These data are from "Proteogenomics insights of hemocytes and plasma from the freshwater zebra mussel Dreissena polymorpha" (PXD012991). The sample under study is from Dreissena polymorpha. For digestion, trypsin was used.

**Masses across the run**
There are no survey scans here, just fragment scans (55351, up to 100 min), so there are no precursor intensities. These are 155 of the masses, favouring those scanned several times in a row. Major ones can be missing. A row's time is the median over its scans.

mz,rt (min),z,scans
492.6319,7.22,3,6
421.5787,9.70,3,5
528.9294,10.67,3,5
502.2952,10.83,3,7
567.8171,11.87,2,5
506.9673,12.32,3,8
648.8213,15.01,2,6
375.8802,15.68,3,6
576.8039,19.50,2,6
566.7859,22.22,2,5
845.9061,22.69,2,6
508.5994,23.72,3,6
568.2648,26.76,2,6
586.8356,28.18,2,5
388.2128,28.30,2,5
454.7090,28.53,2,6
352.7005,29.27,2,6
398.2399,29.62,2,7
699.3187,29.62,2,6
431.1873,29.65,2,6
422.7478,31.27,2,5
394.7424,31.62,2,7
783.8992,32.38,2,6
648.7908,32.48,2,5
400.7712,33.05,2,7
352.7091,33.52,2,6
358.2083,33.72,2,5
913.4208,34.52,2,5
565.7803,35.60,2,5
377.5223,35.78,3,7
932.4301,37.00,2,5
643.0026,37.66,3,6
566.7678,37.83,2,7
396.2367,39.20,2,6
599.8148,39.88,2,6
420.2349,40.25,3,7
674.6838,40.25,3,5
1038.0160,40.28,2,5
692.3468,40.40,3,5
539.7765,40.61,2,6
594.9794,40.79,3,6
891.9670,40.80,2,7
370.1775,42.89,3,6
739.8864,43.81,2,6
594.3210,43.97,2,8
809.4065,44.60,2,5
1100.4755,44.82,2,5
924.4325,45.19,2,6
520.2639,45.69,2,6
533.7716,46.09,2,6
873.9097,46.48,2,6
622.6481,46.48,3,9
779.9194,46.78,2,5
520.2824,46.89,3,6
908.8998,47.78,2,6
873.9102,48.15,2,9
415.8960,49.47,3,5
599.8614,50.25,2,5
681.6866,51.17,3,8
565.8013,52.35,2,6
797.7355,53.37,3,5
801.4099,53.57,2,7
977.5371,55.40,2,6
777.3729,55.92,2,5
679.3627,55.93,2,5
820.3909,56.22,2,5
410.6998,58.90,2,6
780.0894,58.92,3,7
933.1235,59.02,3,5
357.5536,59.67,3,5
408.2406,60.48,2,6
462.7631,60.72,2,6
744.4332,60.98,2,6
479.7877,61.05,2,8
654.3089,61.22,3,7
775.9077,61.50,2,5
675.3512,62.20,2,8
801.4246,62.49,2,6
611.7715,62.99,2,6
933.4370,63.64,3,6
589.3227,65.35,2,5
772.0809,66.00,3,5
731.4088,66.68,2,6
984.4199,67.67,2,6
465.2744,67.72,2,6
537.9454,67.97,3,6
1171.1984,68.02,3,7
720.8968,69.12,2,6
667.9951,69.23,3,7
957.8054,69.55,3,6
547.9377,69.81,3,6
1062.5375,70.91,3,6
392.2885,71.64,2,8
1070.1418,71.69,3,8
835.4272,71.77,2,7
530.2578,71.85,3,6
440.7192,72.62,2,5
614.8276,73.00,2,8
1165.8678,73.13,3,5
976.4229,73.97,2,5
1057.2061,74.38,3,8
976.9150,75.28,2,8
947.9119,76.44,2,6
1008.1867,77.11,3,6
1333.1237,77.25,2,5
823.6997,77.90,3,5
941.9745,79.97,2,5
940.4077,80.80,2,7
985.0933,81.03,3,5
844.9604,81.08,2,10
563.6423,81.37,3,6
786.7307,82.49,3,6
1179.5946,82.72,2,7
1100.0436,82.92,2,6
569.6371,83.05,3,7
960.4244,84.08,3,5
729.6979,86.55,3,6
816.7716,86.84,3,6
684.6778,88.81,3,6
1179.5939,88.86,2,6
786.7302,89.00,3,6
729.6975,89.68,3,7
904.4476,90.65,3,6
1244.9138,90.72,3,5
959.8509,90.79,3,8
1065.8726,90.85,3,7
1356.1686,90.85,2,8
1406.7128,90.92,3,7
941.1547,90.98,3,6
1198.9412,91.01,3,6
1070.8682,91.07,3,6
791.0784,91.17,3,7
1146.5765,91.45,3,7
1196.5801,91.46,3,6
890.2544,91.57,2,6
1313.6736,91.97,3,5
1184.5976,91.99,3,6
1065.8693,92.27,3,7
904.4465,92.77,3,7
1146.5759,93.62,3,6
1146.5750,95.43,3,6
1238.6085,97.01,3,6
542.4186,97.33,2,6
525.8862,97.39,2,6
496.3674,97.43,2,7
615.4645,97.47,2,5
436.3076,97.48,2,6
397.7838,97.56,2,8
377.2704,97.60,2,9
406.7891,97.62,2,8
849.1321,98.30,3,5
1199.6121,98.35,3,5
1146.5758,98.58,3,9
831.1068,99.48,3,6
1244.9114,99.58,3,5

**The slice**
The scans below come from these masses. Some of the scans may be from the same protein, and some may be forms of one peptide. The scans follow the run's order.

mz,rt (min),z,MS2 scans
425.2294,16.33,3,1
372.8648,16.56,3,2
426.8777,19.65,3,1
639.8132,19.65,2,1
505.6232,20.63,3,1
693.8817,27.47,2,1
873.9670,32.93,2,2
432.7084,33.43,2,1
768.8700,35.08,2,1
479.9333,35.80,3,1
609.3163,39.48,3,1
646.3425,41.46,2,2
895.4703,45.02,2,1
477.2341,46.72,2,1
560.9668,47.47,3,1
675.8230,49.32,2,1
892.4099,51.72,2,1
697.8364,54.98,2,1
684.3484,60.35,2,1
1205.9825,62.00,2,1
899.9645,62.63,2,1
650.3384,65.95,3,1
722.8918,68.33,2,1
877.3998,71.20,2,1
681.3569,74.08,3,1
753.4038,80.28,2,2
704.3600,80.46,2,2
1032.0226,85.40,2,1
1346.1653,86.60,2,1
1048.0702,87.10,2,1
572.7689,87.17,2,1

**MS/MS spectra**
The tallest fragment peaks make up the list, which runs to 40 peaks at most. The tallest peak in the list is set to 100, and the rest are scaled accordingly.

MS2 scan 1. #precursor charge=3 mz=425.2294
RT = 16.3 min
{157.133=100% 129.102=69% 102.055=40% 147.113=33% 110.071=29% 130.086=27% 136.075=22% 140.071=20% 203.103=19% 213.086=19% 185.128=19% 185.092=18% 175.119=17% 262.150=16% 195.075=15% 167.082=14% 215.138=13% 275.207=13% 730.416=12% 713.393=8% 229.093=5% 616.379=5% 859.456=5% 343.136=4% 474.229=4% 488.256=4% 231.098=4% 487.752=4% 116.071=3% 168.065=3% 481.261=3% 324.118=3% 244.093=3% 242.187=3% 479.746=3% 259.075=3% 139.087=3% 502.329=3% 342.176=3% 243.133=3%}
Putative IDs: {"ALETENNNLKK": "99%"}
Labelled peaks: 147.113 y1 +K | 275.207 y2 +K | 502.329 y4 +NL | 616.379 y5 +N | 730.416 y6 +N | 859.456 y7 +E | 185.128 b2 +AL | 129.102 y1-H2O | 130.086 y1-NH3 | 713.393 y6-NH3 | 157.133 a2 | 342.176 NNL internal | 343.136 NNN internal | 102.055 E immonium

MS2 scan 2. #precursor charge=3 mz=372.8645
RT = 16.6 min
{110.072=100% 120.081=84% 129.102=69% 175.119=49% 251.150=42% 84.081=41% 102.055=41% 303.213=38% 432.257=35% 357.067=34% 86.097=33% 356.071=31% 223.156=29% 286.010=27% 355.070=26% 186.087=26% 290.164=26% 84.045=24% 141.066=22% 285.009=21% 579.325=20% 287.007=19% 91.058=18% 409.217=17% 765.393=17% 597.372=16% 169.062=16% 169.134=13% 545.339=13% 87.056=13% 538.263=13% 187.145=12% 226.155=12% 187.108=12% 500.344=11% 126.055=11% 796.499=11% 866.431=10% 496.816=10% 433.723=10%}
Putative IDs: {"HLTGEFEKR": "99%"}
Labelled peaks: 175.119 y1 +R | 303.213 y2 +K | 432.257 y3 +E | 579.325 y4 +F | 290.164 y4^2 | 765.393 y6 +GE | 866.431 y7 +T | 433.723 y7^2 | 251.150 b2 +HL | 409.217 b4 +TG | 538.263 b5 +E | 223.156 a2 | 84.045 E-H2O immonium | 84.081 K-NH3 immonium | 86.097 L/I immonium | 102.055 E immonium | 110.072 H immonium | 120.081 F immonium

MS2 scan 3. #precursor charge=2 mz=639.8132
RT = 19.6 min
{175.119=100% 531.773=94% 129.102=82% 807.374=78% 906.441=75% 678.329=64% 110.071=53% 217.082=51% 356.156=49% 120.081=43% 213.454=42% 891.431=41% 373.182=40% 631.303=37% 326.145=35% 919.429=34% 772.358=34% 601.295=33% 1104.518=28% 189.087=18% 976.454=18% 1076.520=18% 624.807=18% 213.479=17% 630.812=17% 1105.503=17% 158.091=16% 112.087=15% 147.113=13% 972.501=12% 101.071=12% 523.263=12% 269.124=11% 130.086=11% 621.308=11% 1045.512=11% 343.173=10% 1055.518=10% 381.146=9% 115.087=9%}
Putative IDs: {"SERVEGGGFGQR": "99%"}
Labelled peaks: 175.119 y1 +R | 621.308 y6 | 678.329 y7 +G | 807.374 y8 +E | 906.441 y9 +V | 531.773 y10^2 +R | 217.082 b2 +SE | 373.182 b3 +R | 601.295 b5 +VE | 772.358 b8 +GGG | 919.429 b9 +F | 976.454 b10 +G | 1104.518 b11 +Q | 158.091 y1-NH3 | 343.173 y3-NH3 | 1045.512 y10-NH3 | 523.263 y10-NH3^2 | 356.156 b3-NH3 | 189.087 a2 | 891.431 a9 | 630.812 p-H2O^2 | 631.303 p-NH3^2 | 101.071 Q immonium | 112.087 R-NH3 immonium | 120.081 F immonium

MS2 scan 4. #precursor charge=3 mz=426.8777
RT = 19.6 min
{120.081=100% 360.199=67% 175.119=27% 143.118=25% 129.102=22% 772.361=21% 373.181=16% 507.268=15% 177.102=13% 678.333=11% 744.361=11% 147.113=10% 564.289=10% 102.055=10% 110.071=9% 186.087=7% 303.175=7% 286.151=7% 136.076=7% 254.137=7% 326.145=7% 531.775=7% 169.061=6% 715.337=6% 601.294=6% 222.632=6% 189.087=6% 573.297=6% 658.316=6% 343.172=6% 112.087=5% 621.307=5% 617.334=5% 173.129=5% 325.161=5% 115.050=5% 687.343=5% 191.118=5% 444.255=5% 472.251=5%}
Same neutral mass as scan 3, at another charge and at about the same time. The peaks in common include that scan's b3, b5, b8, y1, y6, y7 and y10^2.
Putative IDs: {"SERVEGGGFGQR": "99%"}
Labelled peaks: 175.119 y1 +R | 303.175 y2 +Q | 360.199 y3 +G | 507.268 y4 +F | 254.137 y4^2 | 564.289 y5 +G | 621.307 y6 +G | 678.333 y7 +G | 531.775 y10^2 +RVE | 373.181 b3 +SER | 472.251 b4 +V | 601.294 b5 +E | 658.316 b6 +G | 715.337 b7 +G | 772.361 b8 +G | 286.151 y2-NH3 | 343.172 y3-NH3 | 189.087 a2 | 444.255 a4 | 573.297 a5 | 687.343 a7 | 744.361 a8 | 115.050 GG internal | 186.087 GQ internal | 102.055 E immonium | 112.087 R-NH3 immonium | 120.081 F immonium

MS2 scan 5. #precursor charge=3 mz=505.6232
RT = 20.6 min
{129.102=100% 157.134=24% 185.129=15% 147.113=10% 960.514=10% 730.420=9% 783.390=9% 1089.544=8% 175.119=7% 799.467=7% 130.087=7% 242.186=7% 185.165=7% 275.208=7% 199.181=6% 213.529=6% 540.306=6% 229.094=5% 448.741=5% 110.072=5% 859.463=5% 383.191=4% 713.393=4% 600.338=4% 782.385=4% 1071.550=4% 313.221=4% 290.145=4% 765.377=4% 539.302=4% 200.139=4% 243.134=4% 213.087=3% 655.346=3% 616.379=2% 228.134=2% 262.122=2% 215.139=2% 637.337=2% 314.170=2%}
Against scan 1, the neutral mass is about 241.18 Da heavier. Shared peaks include that scan's y1, y2, y5, y6 and y7.
Putative IDs: {"LKALETENNNLKK": "99%"}
Labelled peaks: 147.113 y1 +K | 275.208 y2 +K | 616.379 y5 +NNL | 730.420 y6 +N | 859.463 y7 +E | 960.514 y8 +T | 1089.544 y9 +E | 637.337 y11^2 +AL | 242.186 b2 +LK | 313.221 b3 +A | 129.102 y1-H2O | 130.087 y1-NH3 | 713.393 y6-NH3 | 1071.550 y9-H2O | 314.170 ALE internal

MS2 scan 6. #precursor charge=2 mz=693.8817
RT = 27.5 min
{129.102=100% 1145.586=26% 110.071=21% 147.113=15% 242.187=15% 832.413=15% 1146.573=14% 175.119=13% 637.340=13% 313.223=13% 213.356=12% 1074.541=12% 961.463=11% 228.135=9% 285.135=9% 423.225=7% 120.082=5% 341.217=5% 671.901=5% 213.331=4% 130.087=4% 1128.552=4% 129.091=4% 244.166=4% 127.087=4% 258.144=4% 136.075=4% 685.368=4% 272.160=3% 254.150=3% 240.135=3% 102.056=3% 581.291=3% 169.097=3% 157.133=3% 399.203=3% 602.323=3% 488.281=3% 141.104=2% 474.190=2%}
Relative to scan 5, this peptide measures about 128.10 Da lighter. Recurring here: that scan's b2, b3 and y1. Moved by the same mass: scan 5's y5 to 488.281 (y4 here), y6 to 602.323 (y5 here), y8 to 832.413 (y7 here), y9 to 961.463 (y8 here).
Putative IDs: {"LKALETENNNLK": "99%"}
Labelled peaks: 147.113 y1 +K | 488.281 y4 +NNL | 602.323 y5 +N | 832.413 y7 +TE | 961.463 y8 +E | 1074.541 y9 +L | 1145.586 y10 +A | 637.340 y11^2 +K | 242.187 b2 +LK | 313.223 b3 +A | 129.102 y1-H2O | 130.087 y1-NH3 | 1128.552 y10-NH3 | 685.368 p-NH3^2 | 102.056 E immonium

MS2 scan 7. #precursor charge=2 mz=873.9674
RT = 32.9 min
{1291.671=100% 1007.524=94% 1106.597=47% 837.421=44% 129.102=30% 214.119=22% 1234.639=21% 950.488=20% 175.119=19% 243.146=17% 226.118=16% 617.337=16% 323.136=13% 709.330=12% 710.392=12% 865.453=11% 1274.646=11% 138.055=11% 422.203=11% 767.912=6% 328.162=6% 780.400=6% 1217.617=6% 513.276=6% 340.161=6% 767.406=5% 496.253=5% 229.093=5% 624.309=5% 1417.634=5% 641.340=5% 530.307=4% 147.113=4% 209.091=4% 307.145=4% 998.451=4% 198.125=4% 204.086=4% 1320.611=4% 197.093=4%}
Putative IDs: {"VNNKGQVGLGYSQNIR": "99%"}
Labelled peaks: 175.119 y1 +R | 530.307 y4 +QNI | 617.337 y5 +S | 780.400 y6 +Y | 837.421 y7 +G | 950.488 y8 +L | 1007.524 y9 +G | 1106.597 y10 +V | 1234.639 y11 +Q | 1291.671 y12 +G | 710.392 y13^2 +K | 767.406 y14^2 +N | 214.119 b2 +VN | 328.162 b3 +N | 513.276 b5 +KG | 641.340 b6 +Q | 1217.617 b12 | 1274.646 y12-NH3 | 197.093 b2-NH3 | 496.253 b5-NH3 | 624.309 b6-NH3 | 865.453 p-NH3^2 | 229.093 NN internal | 243.146 NK internal | 767.912 y14^2 iso1

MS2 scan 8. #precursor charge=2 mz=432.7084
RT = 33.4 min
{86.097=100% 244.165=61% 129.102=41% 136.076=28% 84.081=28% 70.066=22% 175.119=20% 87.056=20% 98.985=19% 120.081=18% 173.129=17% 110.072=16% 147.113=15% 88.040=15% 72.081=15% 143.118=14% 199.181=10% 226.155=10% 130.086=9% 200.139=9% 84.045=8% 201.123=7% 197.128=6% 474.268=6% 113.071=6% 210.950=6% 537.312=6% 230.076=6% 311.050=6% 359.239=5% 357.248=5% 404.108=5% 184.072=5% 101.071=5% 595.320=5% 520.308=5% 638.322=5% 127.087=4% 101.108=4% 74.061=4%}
Putative IDs: {"NDDYLPK": "99%"}
Labelled peaks: 147.113 y1 +K | 244.165 y2 +P | 357.248 y3 +L | 520.308 y4 +Y | 230.076 b2 +ND | 129.102 y1-H2O | 130.086 y1-NH3 | 226.155 y2-H2O | 87.056 a1 | 70.066 P immonium | 84.081 K-NH3 immonium | 86.097 L/I immonium | 88.040 D immonium | 101.108 K immonium | 136.076 Y immonium

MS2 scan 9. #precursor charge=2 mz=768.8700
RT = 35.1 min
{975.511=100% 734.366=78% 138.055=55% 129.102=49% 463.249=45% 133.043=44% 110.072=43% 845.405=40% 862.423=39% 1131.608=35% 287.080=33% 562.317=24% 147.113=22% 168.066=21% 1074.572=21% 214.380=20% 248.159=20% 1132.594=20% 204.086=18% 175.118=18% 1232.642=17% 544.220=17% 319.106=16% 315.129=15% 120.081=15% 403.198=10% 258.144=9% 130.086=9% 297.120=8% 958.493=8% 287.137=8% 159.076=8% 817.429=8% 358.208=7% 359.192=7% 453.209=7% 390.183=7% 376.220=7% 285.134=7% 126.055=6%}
Putative IDs: {"GSC[Carbamidomethyl]TGVLQGDVSQTK": "99%"}
Labelled peaks: 147.113 y1 +K | 248.159 y2 +T | 376.220 y3 +Q | 463.249 y4 +S | 562.317 y5 +V | 734.366 y7 +GD | 862.423 y8 +Q | 975.511 y9 +L | 1074.572 y10 +V | 1232.642 y12 +TG | 129.102 y1-H2O | 130.086 y1-NH3 | 358.208 y3-H2O | 359.192 y3-NH3 | 845.405 y8-NH3 | 287.080 b3-H2O | 544.220 b6-H2O | 159.076 TG internal | 258.144 TGV internal | 319.106 C[Carbamidomethyl]TG internal | 133.043 C(cam) immonium

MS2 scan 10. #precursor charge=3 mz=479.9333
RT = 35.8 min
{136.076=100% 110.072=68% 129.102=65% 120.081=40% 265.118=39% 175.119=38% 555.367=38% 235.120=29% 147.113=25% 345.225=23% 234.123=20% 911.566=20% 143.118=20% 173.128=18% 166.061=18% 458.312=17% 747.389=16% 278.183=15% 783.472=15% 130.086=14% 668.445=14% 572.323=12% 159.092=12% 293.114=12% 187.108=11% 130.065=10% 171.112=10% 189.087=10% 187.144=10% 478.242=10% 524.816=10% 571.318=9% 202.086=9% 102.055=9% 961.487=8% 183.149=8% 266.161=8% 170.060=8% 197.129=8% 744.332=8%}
Putative IDs: {"YEPHKDIPLGIR": "99%"}
Labelled peaks: 175.119 y1 +R | 345.225 y3 +GI | 458.312 y4 +L | 555.367 y5 +P | 278.183 y5^2 | 668.445 y6 +I | 783.472 y7 +D | 911.566 y8 +K | 524.816 y9^2 +H | 293.114 b2 +YE | 265.118 a2 | 143.118 LG-CO internal | 171.112 LG internal | 235.120 PH internal | 266.161 HK internal | 478.242 PHKD internal | 102.055 E immonium | 110.072 H immonium | 136.076 Y immonium

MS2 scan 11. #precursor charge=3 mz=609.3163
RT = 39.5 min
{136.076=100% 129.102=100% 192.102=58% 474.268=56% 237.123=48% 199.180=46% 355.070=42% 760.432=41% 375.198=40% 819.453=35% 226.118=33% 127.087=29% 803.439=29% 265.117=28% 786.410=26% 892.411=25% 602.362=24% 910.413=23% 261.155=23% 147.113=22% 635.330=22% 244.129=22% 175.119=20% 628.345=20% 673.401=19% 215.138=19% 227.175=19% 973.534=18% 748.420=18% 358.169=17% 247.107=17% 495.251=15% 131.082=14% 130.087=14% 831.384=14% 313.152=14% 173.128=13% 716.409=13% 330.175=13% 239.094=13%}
Putative IDs: {"YTLDKDSSISAK[Carbamyl]VNNK": "55%", "YTLDK[Carbamyl]DSSISAKVNNK": "10%", "another sequence or form": "35%"}
The peaks do not settle the modification site.
Labelled peaks (first sequence): 147.113 y1 +K | 261.155 y2 +N | 131.082 y2^2 | 375.198 y3 +N | 474.268 y4 +V | 716.409 y6 +AK[Carbamyl] | 803.439 y7 +S | 265.117 b2 +YT | 910.413 b8 | 129.102 y1-H2O | 130.087 y1-NH3 | 244.129 y2-NH3 | 358.169 y3-NH3 | 628.345 y5-NH3 | 786.410 y7-NH3 | 247.107 b2-H2O | 892.411 b8-H2O | 237.123 a2 | 215.138 TL internal | 330.175 SAK[Carbamyl] internal | 136.076 Y immonium

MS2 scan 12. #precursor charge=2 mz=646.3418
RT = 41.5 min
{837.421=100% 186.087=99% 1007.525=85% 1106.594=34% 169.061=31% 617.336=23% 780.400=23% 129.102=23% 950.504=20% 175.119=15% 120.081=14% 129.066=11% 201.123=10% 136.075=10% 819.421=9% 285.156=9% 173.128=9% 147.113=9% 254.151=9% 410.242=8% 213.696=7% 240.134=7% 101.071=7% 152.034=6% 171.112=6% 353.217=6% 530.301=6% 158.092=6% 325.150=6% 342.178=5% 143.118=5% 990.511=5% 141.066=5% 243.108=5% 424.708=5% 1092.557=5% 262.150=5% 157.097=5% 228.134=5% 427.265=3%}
Against scan 7, this peptide measures about 455.25 Da lighter. Recurring here: scan 7's y1, y4, y5, y6, y7, y8, y9 and y10. Shifted by that mass: that scan's b6 to 186.087 (b2 here).
Putative IDs: {"GQVGLGYSQNIR": "99%"}
Labelled peaks: 175.119 y1 +R | 530.301 y4 +QNI | 617.336 y5 +S | 780.400 y6 +Y | 837.421 y7 +G | 950.504 y8 +L | 1007.525 y9 +G | 1106.594 y10 +V | 186.087 b2 +GQ | 285.156 b3 +V | 342.178 b4 +G | 169.061 b2-NH3 | 325.150 b4-NH3 | 158.092 a2 | 129.102 VG-CO internal | 143.118 GL-CO internal | 157.097 VG internal | 171.112 GL internal | 228.134 QV internal | 243.108 QN internal | 101.071 Q immonium | 136.075 Y immonium

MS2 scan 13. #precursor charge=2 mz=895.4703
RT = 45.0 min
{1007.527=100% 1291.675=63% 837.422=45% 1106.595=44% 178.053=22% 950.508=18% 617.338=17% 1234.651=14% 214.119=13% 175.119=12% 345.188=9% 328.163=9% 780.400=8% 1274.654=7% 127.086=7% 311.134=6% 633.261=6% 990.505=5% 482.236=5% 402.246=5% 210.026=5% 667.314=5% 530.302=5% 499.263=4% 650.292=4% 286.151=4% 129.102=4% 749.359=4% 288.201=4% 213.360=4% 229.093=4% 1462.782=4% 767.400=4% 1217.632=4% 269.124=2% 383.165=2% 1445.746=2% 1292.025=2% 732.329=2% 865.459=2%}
Relative to scan 7, the neutral mass is about 43.01 Da heavier. Recurring here: that scan's y5, y6, y7, y8, y9, y10, y11 and y12.
Putative IDs: {"VNNK[Carbamyl]GQVGLGYSQNIR": "90%"}
Labelled peaks: 175.119 y1 +R | 288.201 y2 +I | 402.246 y3 +N | 530.302 y4 +Q | 617.338 y5 +S | 780.400 y6 +Y | 837.422 y7 +G | 950.508 y8 +L | 1007.527 y9 +G | 1106.595 y10 +V | 1234.651 y11 +Q | 1291.675 y12 +G | 1462.782 y13 +K[Carbamyl] | 214.119 b2 +VN | 328.163 b3 +N | 499.263 b4 +K[Carbamyl] | 990.505 y9-NH3 | 1217.632 y11-NH3 | 1274.654 y12-NH3 | 1445.746 y13-NH3 | 311.134 b3-NH3 | 482.236 b4-NH3 | 667.314 b6-NH3 | 229.093 NN internal | 286.151 NK[Carbamyl] internal

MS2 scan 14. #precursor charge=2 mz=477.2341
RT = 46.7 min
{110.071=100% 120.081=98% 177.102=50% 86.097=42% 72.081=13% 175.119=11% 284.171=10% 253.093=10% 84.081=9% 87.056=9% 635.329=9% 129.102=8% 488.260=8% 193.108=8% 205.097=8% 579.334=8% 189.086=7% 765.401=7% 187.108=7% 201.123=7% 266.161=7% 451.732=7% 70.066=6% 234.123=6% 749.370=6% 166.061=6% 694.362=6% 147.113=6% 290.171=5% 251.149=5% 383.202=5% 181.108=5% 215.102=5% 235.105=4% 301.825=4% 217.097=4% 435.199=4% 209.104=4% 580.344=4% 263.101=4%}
Putative IDs: {"GFNFGFHK": "99%"}
Labelled peaks: 147.113 y1 +K | 284.171 y2 +H | 488.260 y4 +GF | 635.329 y5 +F | 749.370 y6 +N | 205.097 b2 +GF | 129.102 y1-H2O | 266.161 y2-H2O | 177.102 a2 | 84.081 K-NH3 immonium | 87.056 N immonium | 110.071 H immonium | 120.081 F immonium

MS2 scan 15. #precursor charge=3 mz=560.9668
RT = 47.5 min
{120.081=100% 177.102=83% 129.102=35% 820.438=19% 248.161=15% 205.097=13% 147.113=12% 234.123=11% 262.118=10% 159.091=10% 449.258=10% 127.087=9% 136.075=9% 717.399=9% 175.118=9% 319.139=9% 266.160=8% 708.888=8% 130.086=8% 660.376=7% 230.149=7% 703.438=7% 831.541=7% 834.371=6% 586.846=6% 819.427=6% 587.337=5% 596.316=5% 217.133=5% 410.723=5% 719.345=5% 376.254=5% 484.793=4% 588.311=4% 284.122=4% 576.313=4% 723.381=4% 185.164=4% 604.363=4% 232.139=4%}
Putative IDs: no confident match

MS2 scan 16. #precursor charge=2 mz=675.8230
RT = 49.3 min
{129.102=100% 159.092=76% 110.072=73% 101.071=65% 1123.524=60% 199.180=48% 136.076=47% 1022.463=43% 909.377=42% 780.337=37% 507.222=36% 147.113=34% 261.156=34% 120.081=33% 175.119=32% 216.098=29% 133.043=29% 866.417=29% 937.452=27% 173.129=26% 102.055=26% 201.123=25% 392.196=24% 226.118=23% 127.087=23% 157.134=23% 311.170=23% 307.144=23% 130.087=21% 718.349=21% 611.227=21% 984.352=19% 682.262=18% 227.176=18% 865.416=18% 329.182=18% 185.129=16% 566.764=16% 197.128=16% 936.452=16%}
Putative IDs: {"LSQLEC[Carbamidomethyl]IDMNK": "99%"}
Labelled peaks: 147.113 y1 +K | 261.156 y2 +N | 392.196 y3 +M | 507.222 y4 +D | 780.337 y6 +C[Carbamidomethyl]I | 909.377 y7 +E | 1022.463 y8 +L | 201.123 b2 +LS | 329.182 b3 +Q | 129.102 y1-H2O | 130.087 y1-NH3 | 566.764 y9-H2O^2 | 311.170 b3-H2O | 173.129 a2 | 101.071 Q immonium | 102.055 E immonium | 133.043 C(cam) immonium

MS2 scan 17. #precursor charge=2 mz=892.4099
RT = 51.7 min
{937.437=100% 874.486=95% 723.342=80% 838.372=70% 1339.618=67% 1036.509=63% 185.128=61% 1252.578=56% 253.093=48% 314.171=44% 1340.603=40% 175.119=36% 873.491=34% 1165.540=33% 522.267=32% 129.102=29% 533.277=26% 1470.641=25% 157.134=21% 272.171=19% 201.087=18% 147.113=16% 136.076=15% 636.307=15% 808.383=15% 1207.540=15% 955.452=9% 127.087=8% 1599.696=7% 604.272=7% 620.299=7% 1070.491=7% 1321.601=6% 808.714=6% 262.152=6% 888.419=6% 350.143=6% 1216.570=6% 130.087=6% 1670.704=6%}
Putative IDs: {"IAEMSSEVVDSNPYSR": "99%"}
Labelled peaks: 175.119 y1 +R | 262.152 y2 +S | 522.267 y4 +PY | 636.307 y5 +N | 723.342 y6 +S | 838.372 y7 +D | 937.437 y8 +V | 1036.509 y9 +V | 1165.540 y10 +E | 1252.578 y11 +S | 1339.618 y12 +S | 1470.641 y13 +M | 1599.696 y14 +E | 185.128 b2 +IA | 314.171 b3 +E | 1321.601 y12-H2O | 157.134 a2 | 201.087 AE internal | 136.076 Y immonium

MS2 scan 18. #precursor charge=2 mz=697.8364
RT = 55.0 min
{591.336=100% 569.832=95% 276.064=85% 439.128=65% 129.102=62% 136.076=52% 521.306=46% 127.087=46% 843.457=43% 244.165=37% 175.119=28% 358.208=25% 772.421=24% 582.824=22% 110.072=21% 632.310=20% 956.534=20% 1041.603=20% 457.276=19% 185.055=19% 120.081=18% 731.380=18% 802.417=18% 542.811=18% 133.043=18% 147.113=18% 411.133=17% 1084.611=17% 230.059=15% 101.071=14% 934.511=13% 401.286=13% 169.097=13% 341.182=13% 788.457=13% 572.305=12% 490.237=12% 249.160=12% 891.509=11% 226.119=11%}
Putative IDs: {"C[Carbamidomethyl]DYLATVDVNPK": "99%"}
Labelled peaks: 147.113 y1 +K | 244.165 y2 +P | 358.208 y3 +N | 457.276 y4 +V | 572.305 y5 +D | 772.421 y7 +TV | 843.457 y8 +A | 956.534 y9 +L | 276.064 b2 +C[Carbamidomethyl]D | 439.128 b3 +Y | 129.102 y1-H2O | 341.182 y3-NH3 | 133.043 a1 | 411.133 a3 | 136.076 Y immonium

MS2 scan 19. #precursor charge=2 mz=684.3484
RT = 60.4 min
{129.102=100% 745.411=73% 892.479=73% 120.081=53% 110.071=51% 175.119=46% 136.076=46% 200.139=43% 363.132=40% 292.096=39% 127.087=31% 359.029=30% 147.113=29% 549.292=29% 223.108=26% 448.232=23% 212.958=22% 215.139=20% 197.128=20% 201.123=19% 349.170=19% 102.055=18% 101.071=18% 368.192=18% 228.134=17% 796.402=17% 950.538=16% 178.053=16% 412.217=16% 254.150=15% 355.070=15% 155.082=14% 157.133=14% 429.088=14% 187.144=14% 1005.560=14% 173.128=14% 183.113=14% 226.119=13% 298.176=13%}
Putative IDs: {"SGM[Oxidation]ALFPVTVSDK": "99%"}
Labelled peaks: 147.113 y1 +K | 349.170 y3 +SD | 448.232 y4 +V | 549.292 y5 +T | 745.411 y7 +PV | 892.479 y8 +F | 1005.560 y9 +L | 292.096 b3 +SGM[Oxidation] | 363.132 b4 +A | 129.102 y1-H2O | 412.217 b5-CH4SO | 298.176 PVT internal | 120.081 F immonium

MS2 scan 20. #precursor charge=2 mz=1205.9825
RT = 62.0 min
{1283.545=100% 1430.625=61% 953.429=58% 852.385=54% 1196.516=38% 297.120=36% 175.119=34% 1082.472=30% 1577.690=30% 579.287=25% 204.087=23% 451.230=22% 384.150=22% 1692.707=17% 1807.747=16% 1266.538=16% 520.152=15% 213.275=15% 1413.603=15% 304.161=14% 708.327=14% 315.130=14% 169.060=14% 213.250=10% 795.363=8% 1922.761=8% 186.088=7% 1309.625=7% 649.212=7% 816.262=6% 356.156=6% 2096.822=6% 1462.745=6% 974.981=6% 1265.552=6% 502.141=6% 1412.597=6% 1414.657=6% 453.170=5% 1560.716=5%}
Putative IDs: no reliable match

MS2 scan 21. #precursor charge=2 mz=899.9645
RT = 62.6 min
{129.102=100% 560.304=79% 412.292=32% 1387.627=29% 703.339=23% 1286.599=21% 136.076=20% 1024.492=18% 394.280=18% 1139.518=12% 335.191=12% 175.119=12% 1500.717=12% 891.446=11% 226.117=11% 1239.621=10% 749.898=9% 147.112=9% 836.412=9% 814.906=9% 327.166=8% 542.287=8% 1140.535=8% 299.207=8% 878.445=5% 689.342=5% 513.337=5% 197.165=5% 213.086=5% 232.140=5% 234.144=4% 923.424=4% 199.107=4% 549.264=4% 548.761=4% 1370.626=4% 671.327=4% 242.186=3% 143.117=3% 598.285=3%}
Putative IDs: {"GLKLTFDTSFEPQTSK": "99%"}
Labelled peaks: 147.112 y1 +K | 234.144 y2 +S | 335.191 y3 +T | 560.304 y5 +PQ | 689.342 y6 +E | 836.412 y7 +F | 1024.492 y9 +TS | 1139.518 y10 +D | 1387.627 y12 +TF | 1500.717 y13 +L | 814.906 y14^2 +K | 299.207 b3 +GLK | 412.292 b4 +L | 513.337 b5 +T | 1239.621 b11 | 129.102 y1-H2O | 542.287 y5-H2O | 671.327 y6-H2O | 394.280 b4-H2O | 143.117 a2 | 891.446 p-NH3^2 | 226.117 PQ internal | 242.186 LK internal | 327.166 PQT internal

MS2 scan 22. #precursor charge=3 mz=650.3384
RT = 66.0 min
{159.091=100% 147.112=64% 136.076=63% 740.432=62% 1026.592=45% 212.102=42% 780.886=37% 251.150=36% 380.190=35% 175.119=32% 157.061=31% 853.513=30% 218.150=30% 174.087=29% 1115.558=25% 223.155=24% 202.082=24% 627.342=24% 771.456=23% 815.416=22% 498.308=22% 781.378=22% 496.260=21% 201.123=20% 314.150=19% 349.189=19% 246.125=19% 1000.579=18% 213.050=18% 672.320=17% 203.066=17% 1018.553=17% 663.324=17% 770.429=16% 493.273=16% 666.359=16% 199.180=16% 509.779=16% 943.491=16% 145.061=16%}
Putative IDs: {"DNC[Carbamidomethyl]LIPTKDAPELGYIK as its M+2 isotope": "35%", "another sequence or form": "65%"}
Labelled peaks: 147.112 y1 +K | 666.359 y12^2 | 770.429 y14-H2O^2 | 213.050 b2-NH3 | 202.082 a2 | 136.076 Y immonium

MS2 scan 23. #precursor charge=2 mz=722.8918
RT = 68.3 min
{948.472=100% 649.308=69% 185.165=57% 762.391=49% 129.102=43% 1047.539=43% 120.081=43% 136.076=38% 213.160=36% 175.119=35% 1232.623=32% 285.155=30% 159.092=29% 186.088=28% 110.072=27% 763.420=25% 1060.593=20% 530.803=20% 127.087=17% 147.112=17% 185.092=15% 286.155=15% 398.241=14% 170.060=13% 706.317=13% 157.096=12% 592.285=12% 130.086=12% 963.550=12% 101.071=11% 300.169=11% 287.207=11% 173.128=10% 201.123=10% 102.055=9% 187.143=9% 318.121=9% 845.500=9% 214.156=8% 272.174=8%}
Putative IDs: {"LVGQVWLGGSIC[Carbamidomethyl]R": "99%"}
Labelled peaks: 175.119 y1 +R | 592.285 y5 | 649.308 y6 +G | 762.391 y7 +L | 948.472 y8 +W | 1047.539 y9 +V | 1232.623 y11 +GQ | 213.160 b2 +LV | 398.241 b4 +GQ | 318.121 y2-NH3 | 185.165 a2 | 129.102 VG-CO internal | 157.096 VG internal | 173.128 SI-CO internal | 186.088 GQ internal | 201.123 SI internal | 272.174 WL-CO internal | 285.155 VGQ internal | 286.155 VW internal | 300.169 WL internal | 101.071 Q immonium | 159.092 W immonium

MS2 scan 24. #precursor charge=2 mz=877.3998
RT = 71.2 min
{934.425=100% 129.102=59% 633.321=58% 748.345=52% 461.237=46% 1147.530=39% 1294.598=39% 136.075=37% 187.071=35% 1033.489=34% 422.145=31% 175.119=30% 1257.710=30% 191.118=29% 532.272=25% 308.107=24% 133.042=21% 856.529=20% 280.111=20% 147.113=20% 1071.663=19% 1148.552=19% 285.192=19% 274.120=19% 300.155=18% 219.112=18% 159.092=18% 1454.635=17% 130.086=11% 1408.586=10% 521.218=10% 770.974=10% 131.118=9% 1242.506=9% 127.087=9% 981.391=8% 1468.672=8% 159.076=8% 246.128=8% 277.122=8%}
Putative IDs: {"GEIC[Carbamidomethyl]FNVWDTAGQEK": "99%"}
Labelled peaks: 147.113 y1 +K | 461.237 y4 +GQE | 532.272 y5 +A | 633.321 y6 +T | 748.345 y7 +D | 934.425 y8 +W | 1033.489 y9 +V | 1147.530 y10 +N | 1294.598 y11 +F | 1454.635 y12 +C[Carbamidomethyl] | 187.071 b2 +GE | 300.155 b3 +I | 129.102 y1-H2O | 130.086 y1-NH3 | 159.076 a2 | 246.128 IC[Carbamidomethyl]-CO internal | 274.120 IC[Carbamidomethyl] internal | 280.111 C[Carbamidomethyl]F-CO internal | 308.107 C[Carbamidomethyl]F internal | 422.145 C[Carbamidomethyl]FN internal | 521.218 C[Carbamidomethyl]FNV internal | 133.042 C(cam) immonium | 159.092 W immonium

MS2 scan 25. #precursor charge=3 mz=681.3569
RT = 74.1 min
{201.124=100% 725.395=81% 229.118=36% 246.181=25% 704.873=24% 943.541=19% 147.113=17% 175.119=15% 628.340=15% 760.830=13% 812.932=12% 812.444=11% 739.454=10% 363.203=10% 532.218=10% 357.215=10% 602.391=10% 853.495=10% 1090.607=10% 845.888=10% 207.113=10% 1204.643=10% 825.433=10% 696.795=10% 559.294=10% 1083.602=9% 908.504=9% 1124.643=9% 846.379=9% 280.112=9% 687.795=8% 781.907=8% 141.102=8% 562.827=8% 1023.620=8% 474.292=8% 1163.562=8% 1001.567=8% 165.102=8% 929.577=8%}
Putative IDs: {"DLFSK[Carbamyl]GFNFGFHKVEVK": "80%", "another sequence or form": "20%"}
Labelled peaks: 147.113 y1 +K | 246.181 y2 +V | 474.292 y4 +VE | 602.391 y5 +K | 739.454 y6 +H | 943.541 y8 +GF | 1090.607 y9 +F | 1204.643 y10 +N | 704.873 y12^2 +GF | 229.118 b2 +DL | 357.215 y3-H2O | 781.907 y13-NH3^2 | 825.433 y14-NH3^2 | 201.124 a2

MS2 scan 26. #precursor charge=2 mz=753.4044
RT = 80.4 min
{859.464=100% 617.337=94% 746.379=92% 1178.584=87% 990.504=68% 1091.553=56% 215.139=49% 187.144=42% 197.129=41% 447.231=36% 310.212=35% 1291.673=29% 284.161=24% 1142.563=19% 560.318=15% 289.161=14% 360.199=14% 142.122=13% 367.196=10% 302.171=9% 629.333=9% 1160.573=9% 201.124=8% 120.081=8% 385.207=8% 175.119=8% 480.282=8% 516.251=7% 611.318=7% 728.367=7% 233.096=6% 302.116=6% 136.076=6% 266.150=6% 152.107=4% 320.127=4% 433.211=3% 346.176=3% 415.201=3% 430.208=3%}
Putative IDs: {"LTLSTMLEGLSAGGR": "99%"}
Labelled peaks: 175.119 y1 +R | 289.161 y3 +GG | 360.199 y4 +A | 447.231 y5 +S | 560.318 y6 +L | 617.337 y7 +G | 746.379 y8 +E | 859.464 y9 +L | 990.504 y10 +M | 1091.553 y11 +T | 1178.584 y12 +S | 1291.673 y13 +L | 215.139 b2 +LT | 430.208 y5-NH3 | 728.367 y8-H2O | 1160.573 y12-H2O | 197.129 b2-H2O | 310.212 b3-H2O | 629.333 b6-H2O | 187.144 a2 | 201.124 LS internal | 233.096 TM internal | 284.161 TLS-H2O internal | 302.116 STM-H2O internal | 302.171 TLS internal | 320.127 STM internal | 433.211 LSTM internal

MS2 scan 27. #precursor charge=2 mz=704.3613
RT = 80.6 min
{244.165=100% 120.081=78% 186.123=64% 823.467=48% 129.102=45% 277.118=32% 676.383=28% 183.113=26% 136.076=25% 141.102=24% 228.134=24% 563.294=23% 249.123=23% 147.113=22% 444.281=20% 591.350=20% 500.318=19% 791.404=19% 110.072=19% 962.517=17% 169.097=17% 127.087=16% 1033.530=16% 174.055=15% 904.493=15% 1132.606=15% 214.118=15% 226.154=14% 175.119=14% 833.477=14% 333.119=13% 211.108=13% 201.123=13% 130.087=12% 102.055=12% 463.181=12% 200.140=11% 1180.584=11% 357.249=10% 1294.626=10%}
Putative IDs: no confident match

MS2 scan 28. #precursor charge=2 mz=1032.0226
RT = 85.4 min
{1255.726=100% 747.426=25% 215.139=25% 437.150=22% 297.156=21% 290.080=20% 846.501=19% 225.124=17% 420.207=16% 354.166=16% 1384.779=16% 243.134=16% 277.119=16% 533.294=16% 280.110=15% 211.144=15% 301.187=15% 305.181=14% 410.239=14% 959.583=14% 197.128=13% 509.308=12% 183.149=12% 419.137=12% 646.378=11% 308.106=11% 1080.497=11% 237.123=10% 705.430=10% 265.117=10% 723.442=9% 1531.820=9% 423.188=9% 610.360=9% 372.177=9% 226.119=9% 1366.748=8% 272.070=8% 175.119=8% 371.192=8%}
Putative IDs: {"ELEC[Carbamidomethyl]FEPAQIVTLIDGTK": "99%"}
Labelled peaks: 305.181 y3 +GTK | 420.207 y4 +D | 533.294 y5 +I | 646.378 y6 +L | 747.426 y7 +T | 846.501 y8 +V | 959.583 y9 +I | 1255.726 y12 +PAQ | 1384.779 y13 +E | 1531.820 y14 +F | 243.134 b2 +EL | 372.177 b3 +E | 1366.748 y13-H2O | 225.124 b2-H2O | 354.166 b3-H2O | 215.139 a2 | 272.070 EC[Carbamidomethyl]-H2O internal | 277.119 FE internal | 280.110 C[Carbamidomethyl]F-CO internal | 290.080 EC[Carbamidomethyl] internal | 297.156 PAQ internal | 308.106 C[Carbamidomethyl]F internal | 410.239 PAQI internal | 419.137 EC[Carbamidomethyl]F-H2O internal | 437.150 EC[Carbamidomethyl]F internal | 509.308 PAQIV internal | 610.360 PAQIVT internal

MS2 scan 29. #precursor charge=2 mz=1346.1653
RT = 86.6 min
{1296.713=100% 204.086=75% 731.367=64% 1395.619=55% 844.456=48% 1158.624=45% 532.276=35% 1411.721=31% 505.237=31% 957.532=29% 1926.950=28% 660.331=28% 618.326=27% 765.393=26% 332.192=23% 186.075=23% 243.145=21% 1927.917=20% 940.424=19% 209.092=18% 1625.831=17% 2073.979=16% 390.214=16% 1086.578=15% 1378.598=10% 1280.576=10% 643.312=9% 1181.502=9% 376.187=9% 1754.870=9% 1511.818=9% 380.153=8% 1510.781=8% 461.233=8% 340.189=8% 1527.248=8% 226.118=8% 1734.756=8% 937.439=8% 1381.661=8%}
Putative IDs: {"NKFDLFGDEDVDPLEIIAQAENAK": "99%"}
Labelled peaks: 332.192 y3 +NAK | 461.233 y4 +E | 532.276 y5 +A | 660.331 y6 +Q | 731.367 y7 +A | 844.456 y8 +I | 957.532 y9 +I | 1086.578 y10 +E | 1296.713 y12 +PL | 1411.721 y13 +D | 1510.781 y14 +V | 1625.831 y15 +D | 1754.870 y16 +E | 1926.950 y18 +GD | 2073.979 y19 +F | 243.145 b2 +NK | 390.214 b3 +F | 505.237 b4 +D | 618.326 b5 +L | 765.393 b6 +F | 937.439 b8 +GD | 1181.502 b10 +ED | 1280.576 b11 +V | 1395.619 b12 +D | 1734.756 b15 +PLE | 643.312 y6-NH3 | 226.118 b2-NH3 | 1378.598 b12-NH3 | 376.187 FDL internal

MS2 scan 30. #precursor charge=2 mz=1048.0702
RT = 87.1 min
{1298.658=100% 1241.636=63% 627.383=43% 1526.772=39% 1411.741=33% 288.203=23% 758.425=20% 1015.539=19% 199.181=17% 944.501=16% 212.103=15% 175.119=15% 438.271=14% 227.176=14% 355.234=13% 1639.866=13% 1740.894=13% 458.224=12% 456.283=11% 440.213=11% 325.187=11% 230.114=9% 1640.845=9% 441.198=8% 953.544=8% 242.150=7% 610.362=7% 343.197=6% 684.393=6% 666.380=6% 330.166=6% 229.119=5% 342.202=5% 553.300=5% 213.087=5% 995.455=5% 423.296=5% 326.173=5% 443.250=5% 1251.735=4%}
Putative IDs: {"LIQTLDLGPEAWMPLEIR": "99%"}
Labelled peaks: 175.119 y1 +R | 288.203 y2 +I | 627.383 y5 +PLE | 758.425 y6 +M | 944.501 y7 +W | 1015.539 y8 +A | 1241.636 y10 +PE | 1298.658 y11 +G | 1411.741 y12 +L | 1526.772 y13 +D | 1639.866 y14 +L | 1740.894 y15 +T | 227.176 b2 +LI | 355.234 b3 +Q | 456.283 b4 +T | 684.393 b6 +LD | 610.362 y5-NH3 | 438.271 b4-H2O | 666.380 b6-H2O | 199.181 a2 | 212.103 QT-H2O internal | 229.119 LD internal | 230.114 QT internal | 242.150 IQ internal | 325.187 IQT-H2O internal | 330.166 TLD internal | 342.202 LDL internal | 343.197 IQT internal | 443.250 TLDL internal | 458.224 QTLD internal

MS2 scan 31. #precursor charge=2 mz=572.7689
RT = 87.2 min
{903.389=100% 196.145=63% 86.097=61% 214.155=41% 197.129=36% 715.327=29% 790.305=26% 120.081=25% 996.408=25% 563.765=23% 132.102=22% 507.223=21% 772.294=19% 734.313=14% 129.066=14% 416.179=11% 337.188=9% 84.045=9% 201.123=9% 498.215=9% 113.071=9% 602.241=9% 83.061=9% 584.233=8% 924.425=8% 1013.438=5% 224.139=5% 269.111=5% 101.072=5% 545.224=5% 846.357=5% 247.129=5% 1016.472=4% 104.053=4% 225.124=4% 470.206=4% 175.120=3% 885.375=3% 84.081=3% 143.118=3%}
Putative IDs: {"QIGMGLEFDL plus a sodium ion in place of a proton (+21.982 Da), site not determined": "90%"}
Labelled peaks: 132.102 y1 +L | 269.111 y2 +D[Cation:Na] | 416.179 y3 +F | 545.224 y4 +E | 715.327 y6 +GL | 903.389 y8 +GM | 1016.472 y9 +I | 1013.438 b9 | 885.375 y8-H2O | 224.139 b2-H2O | 225.124 b2-NH3 | 470.206 b5-NH3 | 996.408 b9-NH3 | 101.072 a1 | 214.155 a2 | 563.765 p-H2O^2 | 84.045 E-H2O immonium | 86.097 L/I immonium | 104.053 M immonium | 120.081 F immonium

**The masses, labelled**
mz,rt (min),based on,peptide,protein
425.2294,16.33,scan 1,ALETENNNLKK,Translation elongation factor EF1B beta/delta subunit guanine nucleotide exchange domain-containing protein (A0A9D4GVE3)
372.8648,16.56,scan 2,HLTGEFEKR,GTP-binding nuclear protein (A0A9D4S683)
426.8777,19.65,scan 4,SERVEGGGFGQR,Hyaluronan/mRNA-binding protein domain-containing protein (A0A9D4R0C1)
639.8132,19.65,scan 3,SERVEGGGFGQR,Hyaluronan/mRNA-binding protein domain-containing protein (A0A9D4R0C1)
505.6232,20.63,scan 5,LKALETENNNLKK,Translation elongation factor EF1B beta/delta subunit guanine nucleotide exchange domain-containing protein (A0A9D4GVE3)
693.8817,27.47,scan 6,LKALETENNNLK,Translation elongation factor EF1B beta/delta subunit guanine nucleotide exchange domain-containing protein (A0A9D4GVE3)
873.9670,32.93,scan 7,VNNKGQVGLGYSQNIR,Voltage-dependent anion-selective channel protein 2 (A0A9D4DEK2)
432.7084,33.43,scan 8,NDDYLPK,CUB domain-containing protein (A0A9D4FRR0)
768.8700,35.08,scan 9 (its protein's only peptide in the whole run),GSC[Carbamidomethyl]TGVLQGDVSQTK,Dienelactone hydrolase domain-containing protein (A0A9D4DHS5) (rests on one peptide)
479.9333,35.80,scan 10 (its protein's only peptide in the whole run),YEPHKDIPLGIR,Nuclear protein localization protein 4 homolog (A0A9D4LU73) (rests on one peptide)
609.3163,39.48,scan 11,YTLDKDSSISAK[Carbamyl]VNNK (uncertain),"Voltage-dependent anion-selective channel protein 2 (A0A9D4DEK2), if the peptide is right"
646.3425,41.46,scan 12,GQVGLGYSQNIR,Voltage-dependent anion-selective channel protein 2 (A0A9D4DEK2)
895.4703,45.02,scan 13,VNNK[Carbamyl]GQVGLGYSQNIR,Voltage-dependent anion-selective channel protein 2 (A0A9D4DEK2)
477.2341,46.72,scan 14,GFNFGFHK,Voltage-dependent anion-selective channel protein 2 (A0A9D4DEK2)
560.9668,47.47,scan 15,not assigned,-
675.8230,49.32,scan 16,LSQLEC[Carbamidomethyl]IDMNK,Vacuolar protein sorting-associated protein 35 (A0A9D4L1Z8)
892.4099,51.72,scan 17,IAEMSSEVVDSNPYSR,Ubiquitin-like modifier-activating enzyme 5 (A0A9D4DKB6)
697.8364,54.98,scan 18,C[Carbamidomethyl]DYLATVDVNPK,Methanethiol oxidase (A0A9D4GA85)
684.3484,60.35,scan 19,SGM[Oxidation]ALFPVTVSDK,CUB domain-containing protein (A0A9D4FRR0)
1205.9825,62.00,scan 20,not assigned,-
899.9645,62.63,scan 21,GLKLTFDTSFEPQTSK,Voltage-dependent anion-selective channel protein 2 (A0A9D4DEK2)
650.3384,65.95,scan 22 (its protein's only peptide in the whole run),DNC[Carbamidomethyl]LIPTKDAPELGYIK as its M+2 isotope (only a guess),"Nuclear protein localization protein 4 homolog (A0A9D4LU73), if the peptide is right (rests on one peptide)"
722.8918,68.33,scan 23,LVGQVWLGGSIC[Carbamidomethyl]R,Methanethiol oxidase (A0A9D4GA85)
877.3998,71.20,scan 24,GEIC[Carbamidomethyl]FNVWDTAGQEK,GTP-binding nuclear protein (A0A9D4S683)
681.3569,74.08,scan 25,DLFSK[Carbamyl]GFNFGFHKVEVK (uncertain),"Voltage-dependent anion-selective channel protein 2 (A0A9D4DEK2), if the peptide is right"
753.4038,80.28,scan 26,LTLSTMLEGLSAGGR,Voltage-dependent anion-selective channel protein 2 (A0A9D4DEK2)
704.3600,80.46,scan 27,not assigned,-
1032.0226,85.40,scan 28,ELEC[Carbamidomethyl]FEPAQIVTLIDGTK,GTPase-activating Rap/Ran-GAP domain-like protein 3 (A0A9D4JEC3)
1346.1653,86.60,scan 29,NKFDLFGDEDVDPLEIIAQAENAK,Hyaluronan/mRNA-binding protein domain-containing protein (A0A9D4R0C1)
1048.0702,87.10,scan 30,LIQTLDLGPEAWMPLEIR,Methanethiol oxidase (A0A9D4GA85)
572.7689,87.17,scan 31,QIGMGLEFDL with a sodium ion in place of a proton (+21.982 Da); the site is not settled,Voltage-dependent anion-selective channel protein 2 (A0A9D4DEK2)

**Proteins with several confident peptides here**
- Scans 1, 5 and 6: 3 peptides of Translation elongation factor EF1B beta/delta subunit guanine nucleotide exchange domain-containing protein (DPMN_124029, A0A9D4GVE3). These scans cover residues 86-98 of its 268 residues.
- Scans 2 and 24: 2 peptides of GTP-binding nuclear protein (DPMN_015507, A0A9D4S683). These scans cover residues 27-35 and 54-68 of its 213 residues.
- Scans 3, 4 and 29: 2 peptides of Hyaluronan/mRNA-binding protein domain-containing protein (DPMN_092745, A0A9D4R0C1). These scans cover residues 11-34 and 127-138 of its 384 residues.
- Scans 7, 12, 13, 14, 21, 26 and 31: 6 peptides of Voltage-dependent anion-selective channel protein 2 (DPMN_181893, A0A9D4DEK2). These scans cover residues 20-27, 93-108, 236-251 and 256-280 of its 280 residues. Scans 11 and 25 may belong here too.
- Scans 8 and 19: 2 peptides of CUB domain-containing protein (DPMN_156724, A0A9D4FRR0). These scans cover residues 416-428 and 739-745 of its 885 residues.
- Scans 18, 23 and 30: 3 peptides of Methanethiol oxidase (DPMN_140321, A0A9D4GA85). These scans cover residues 40-51, 236-253 and 344-356 of its 482 residues.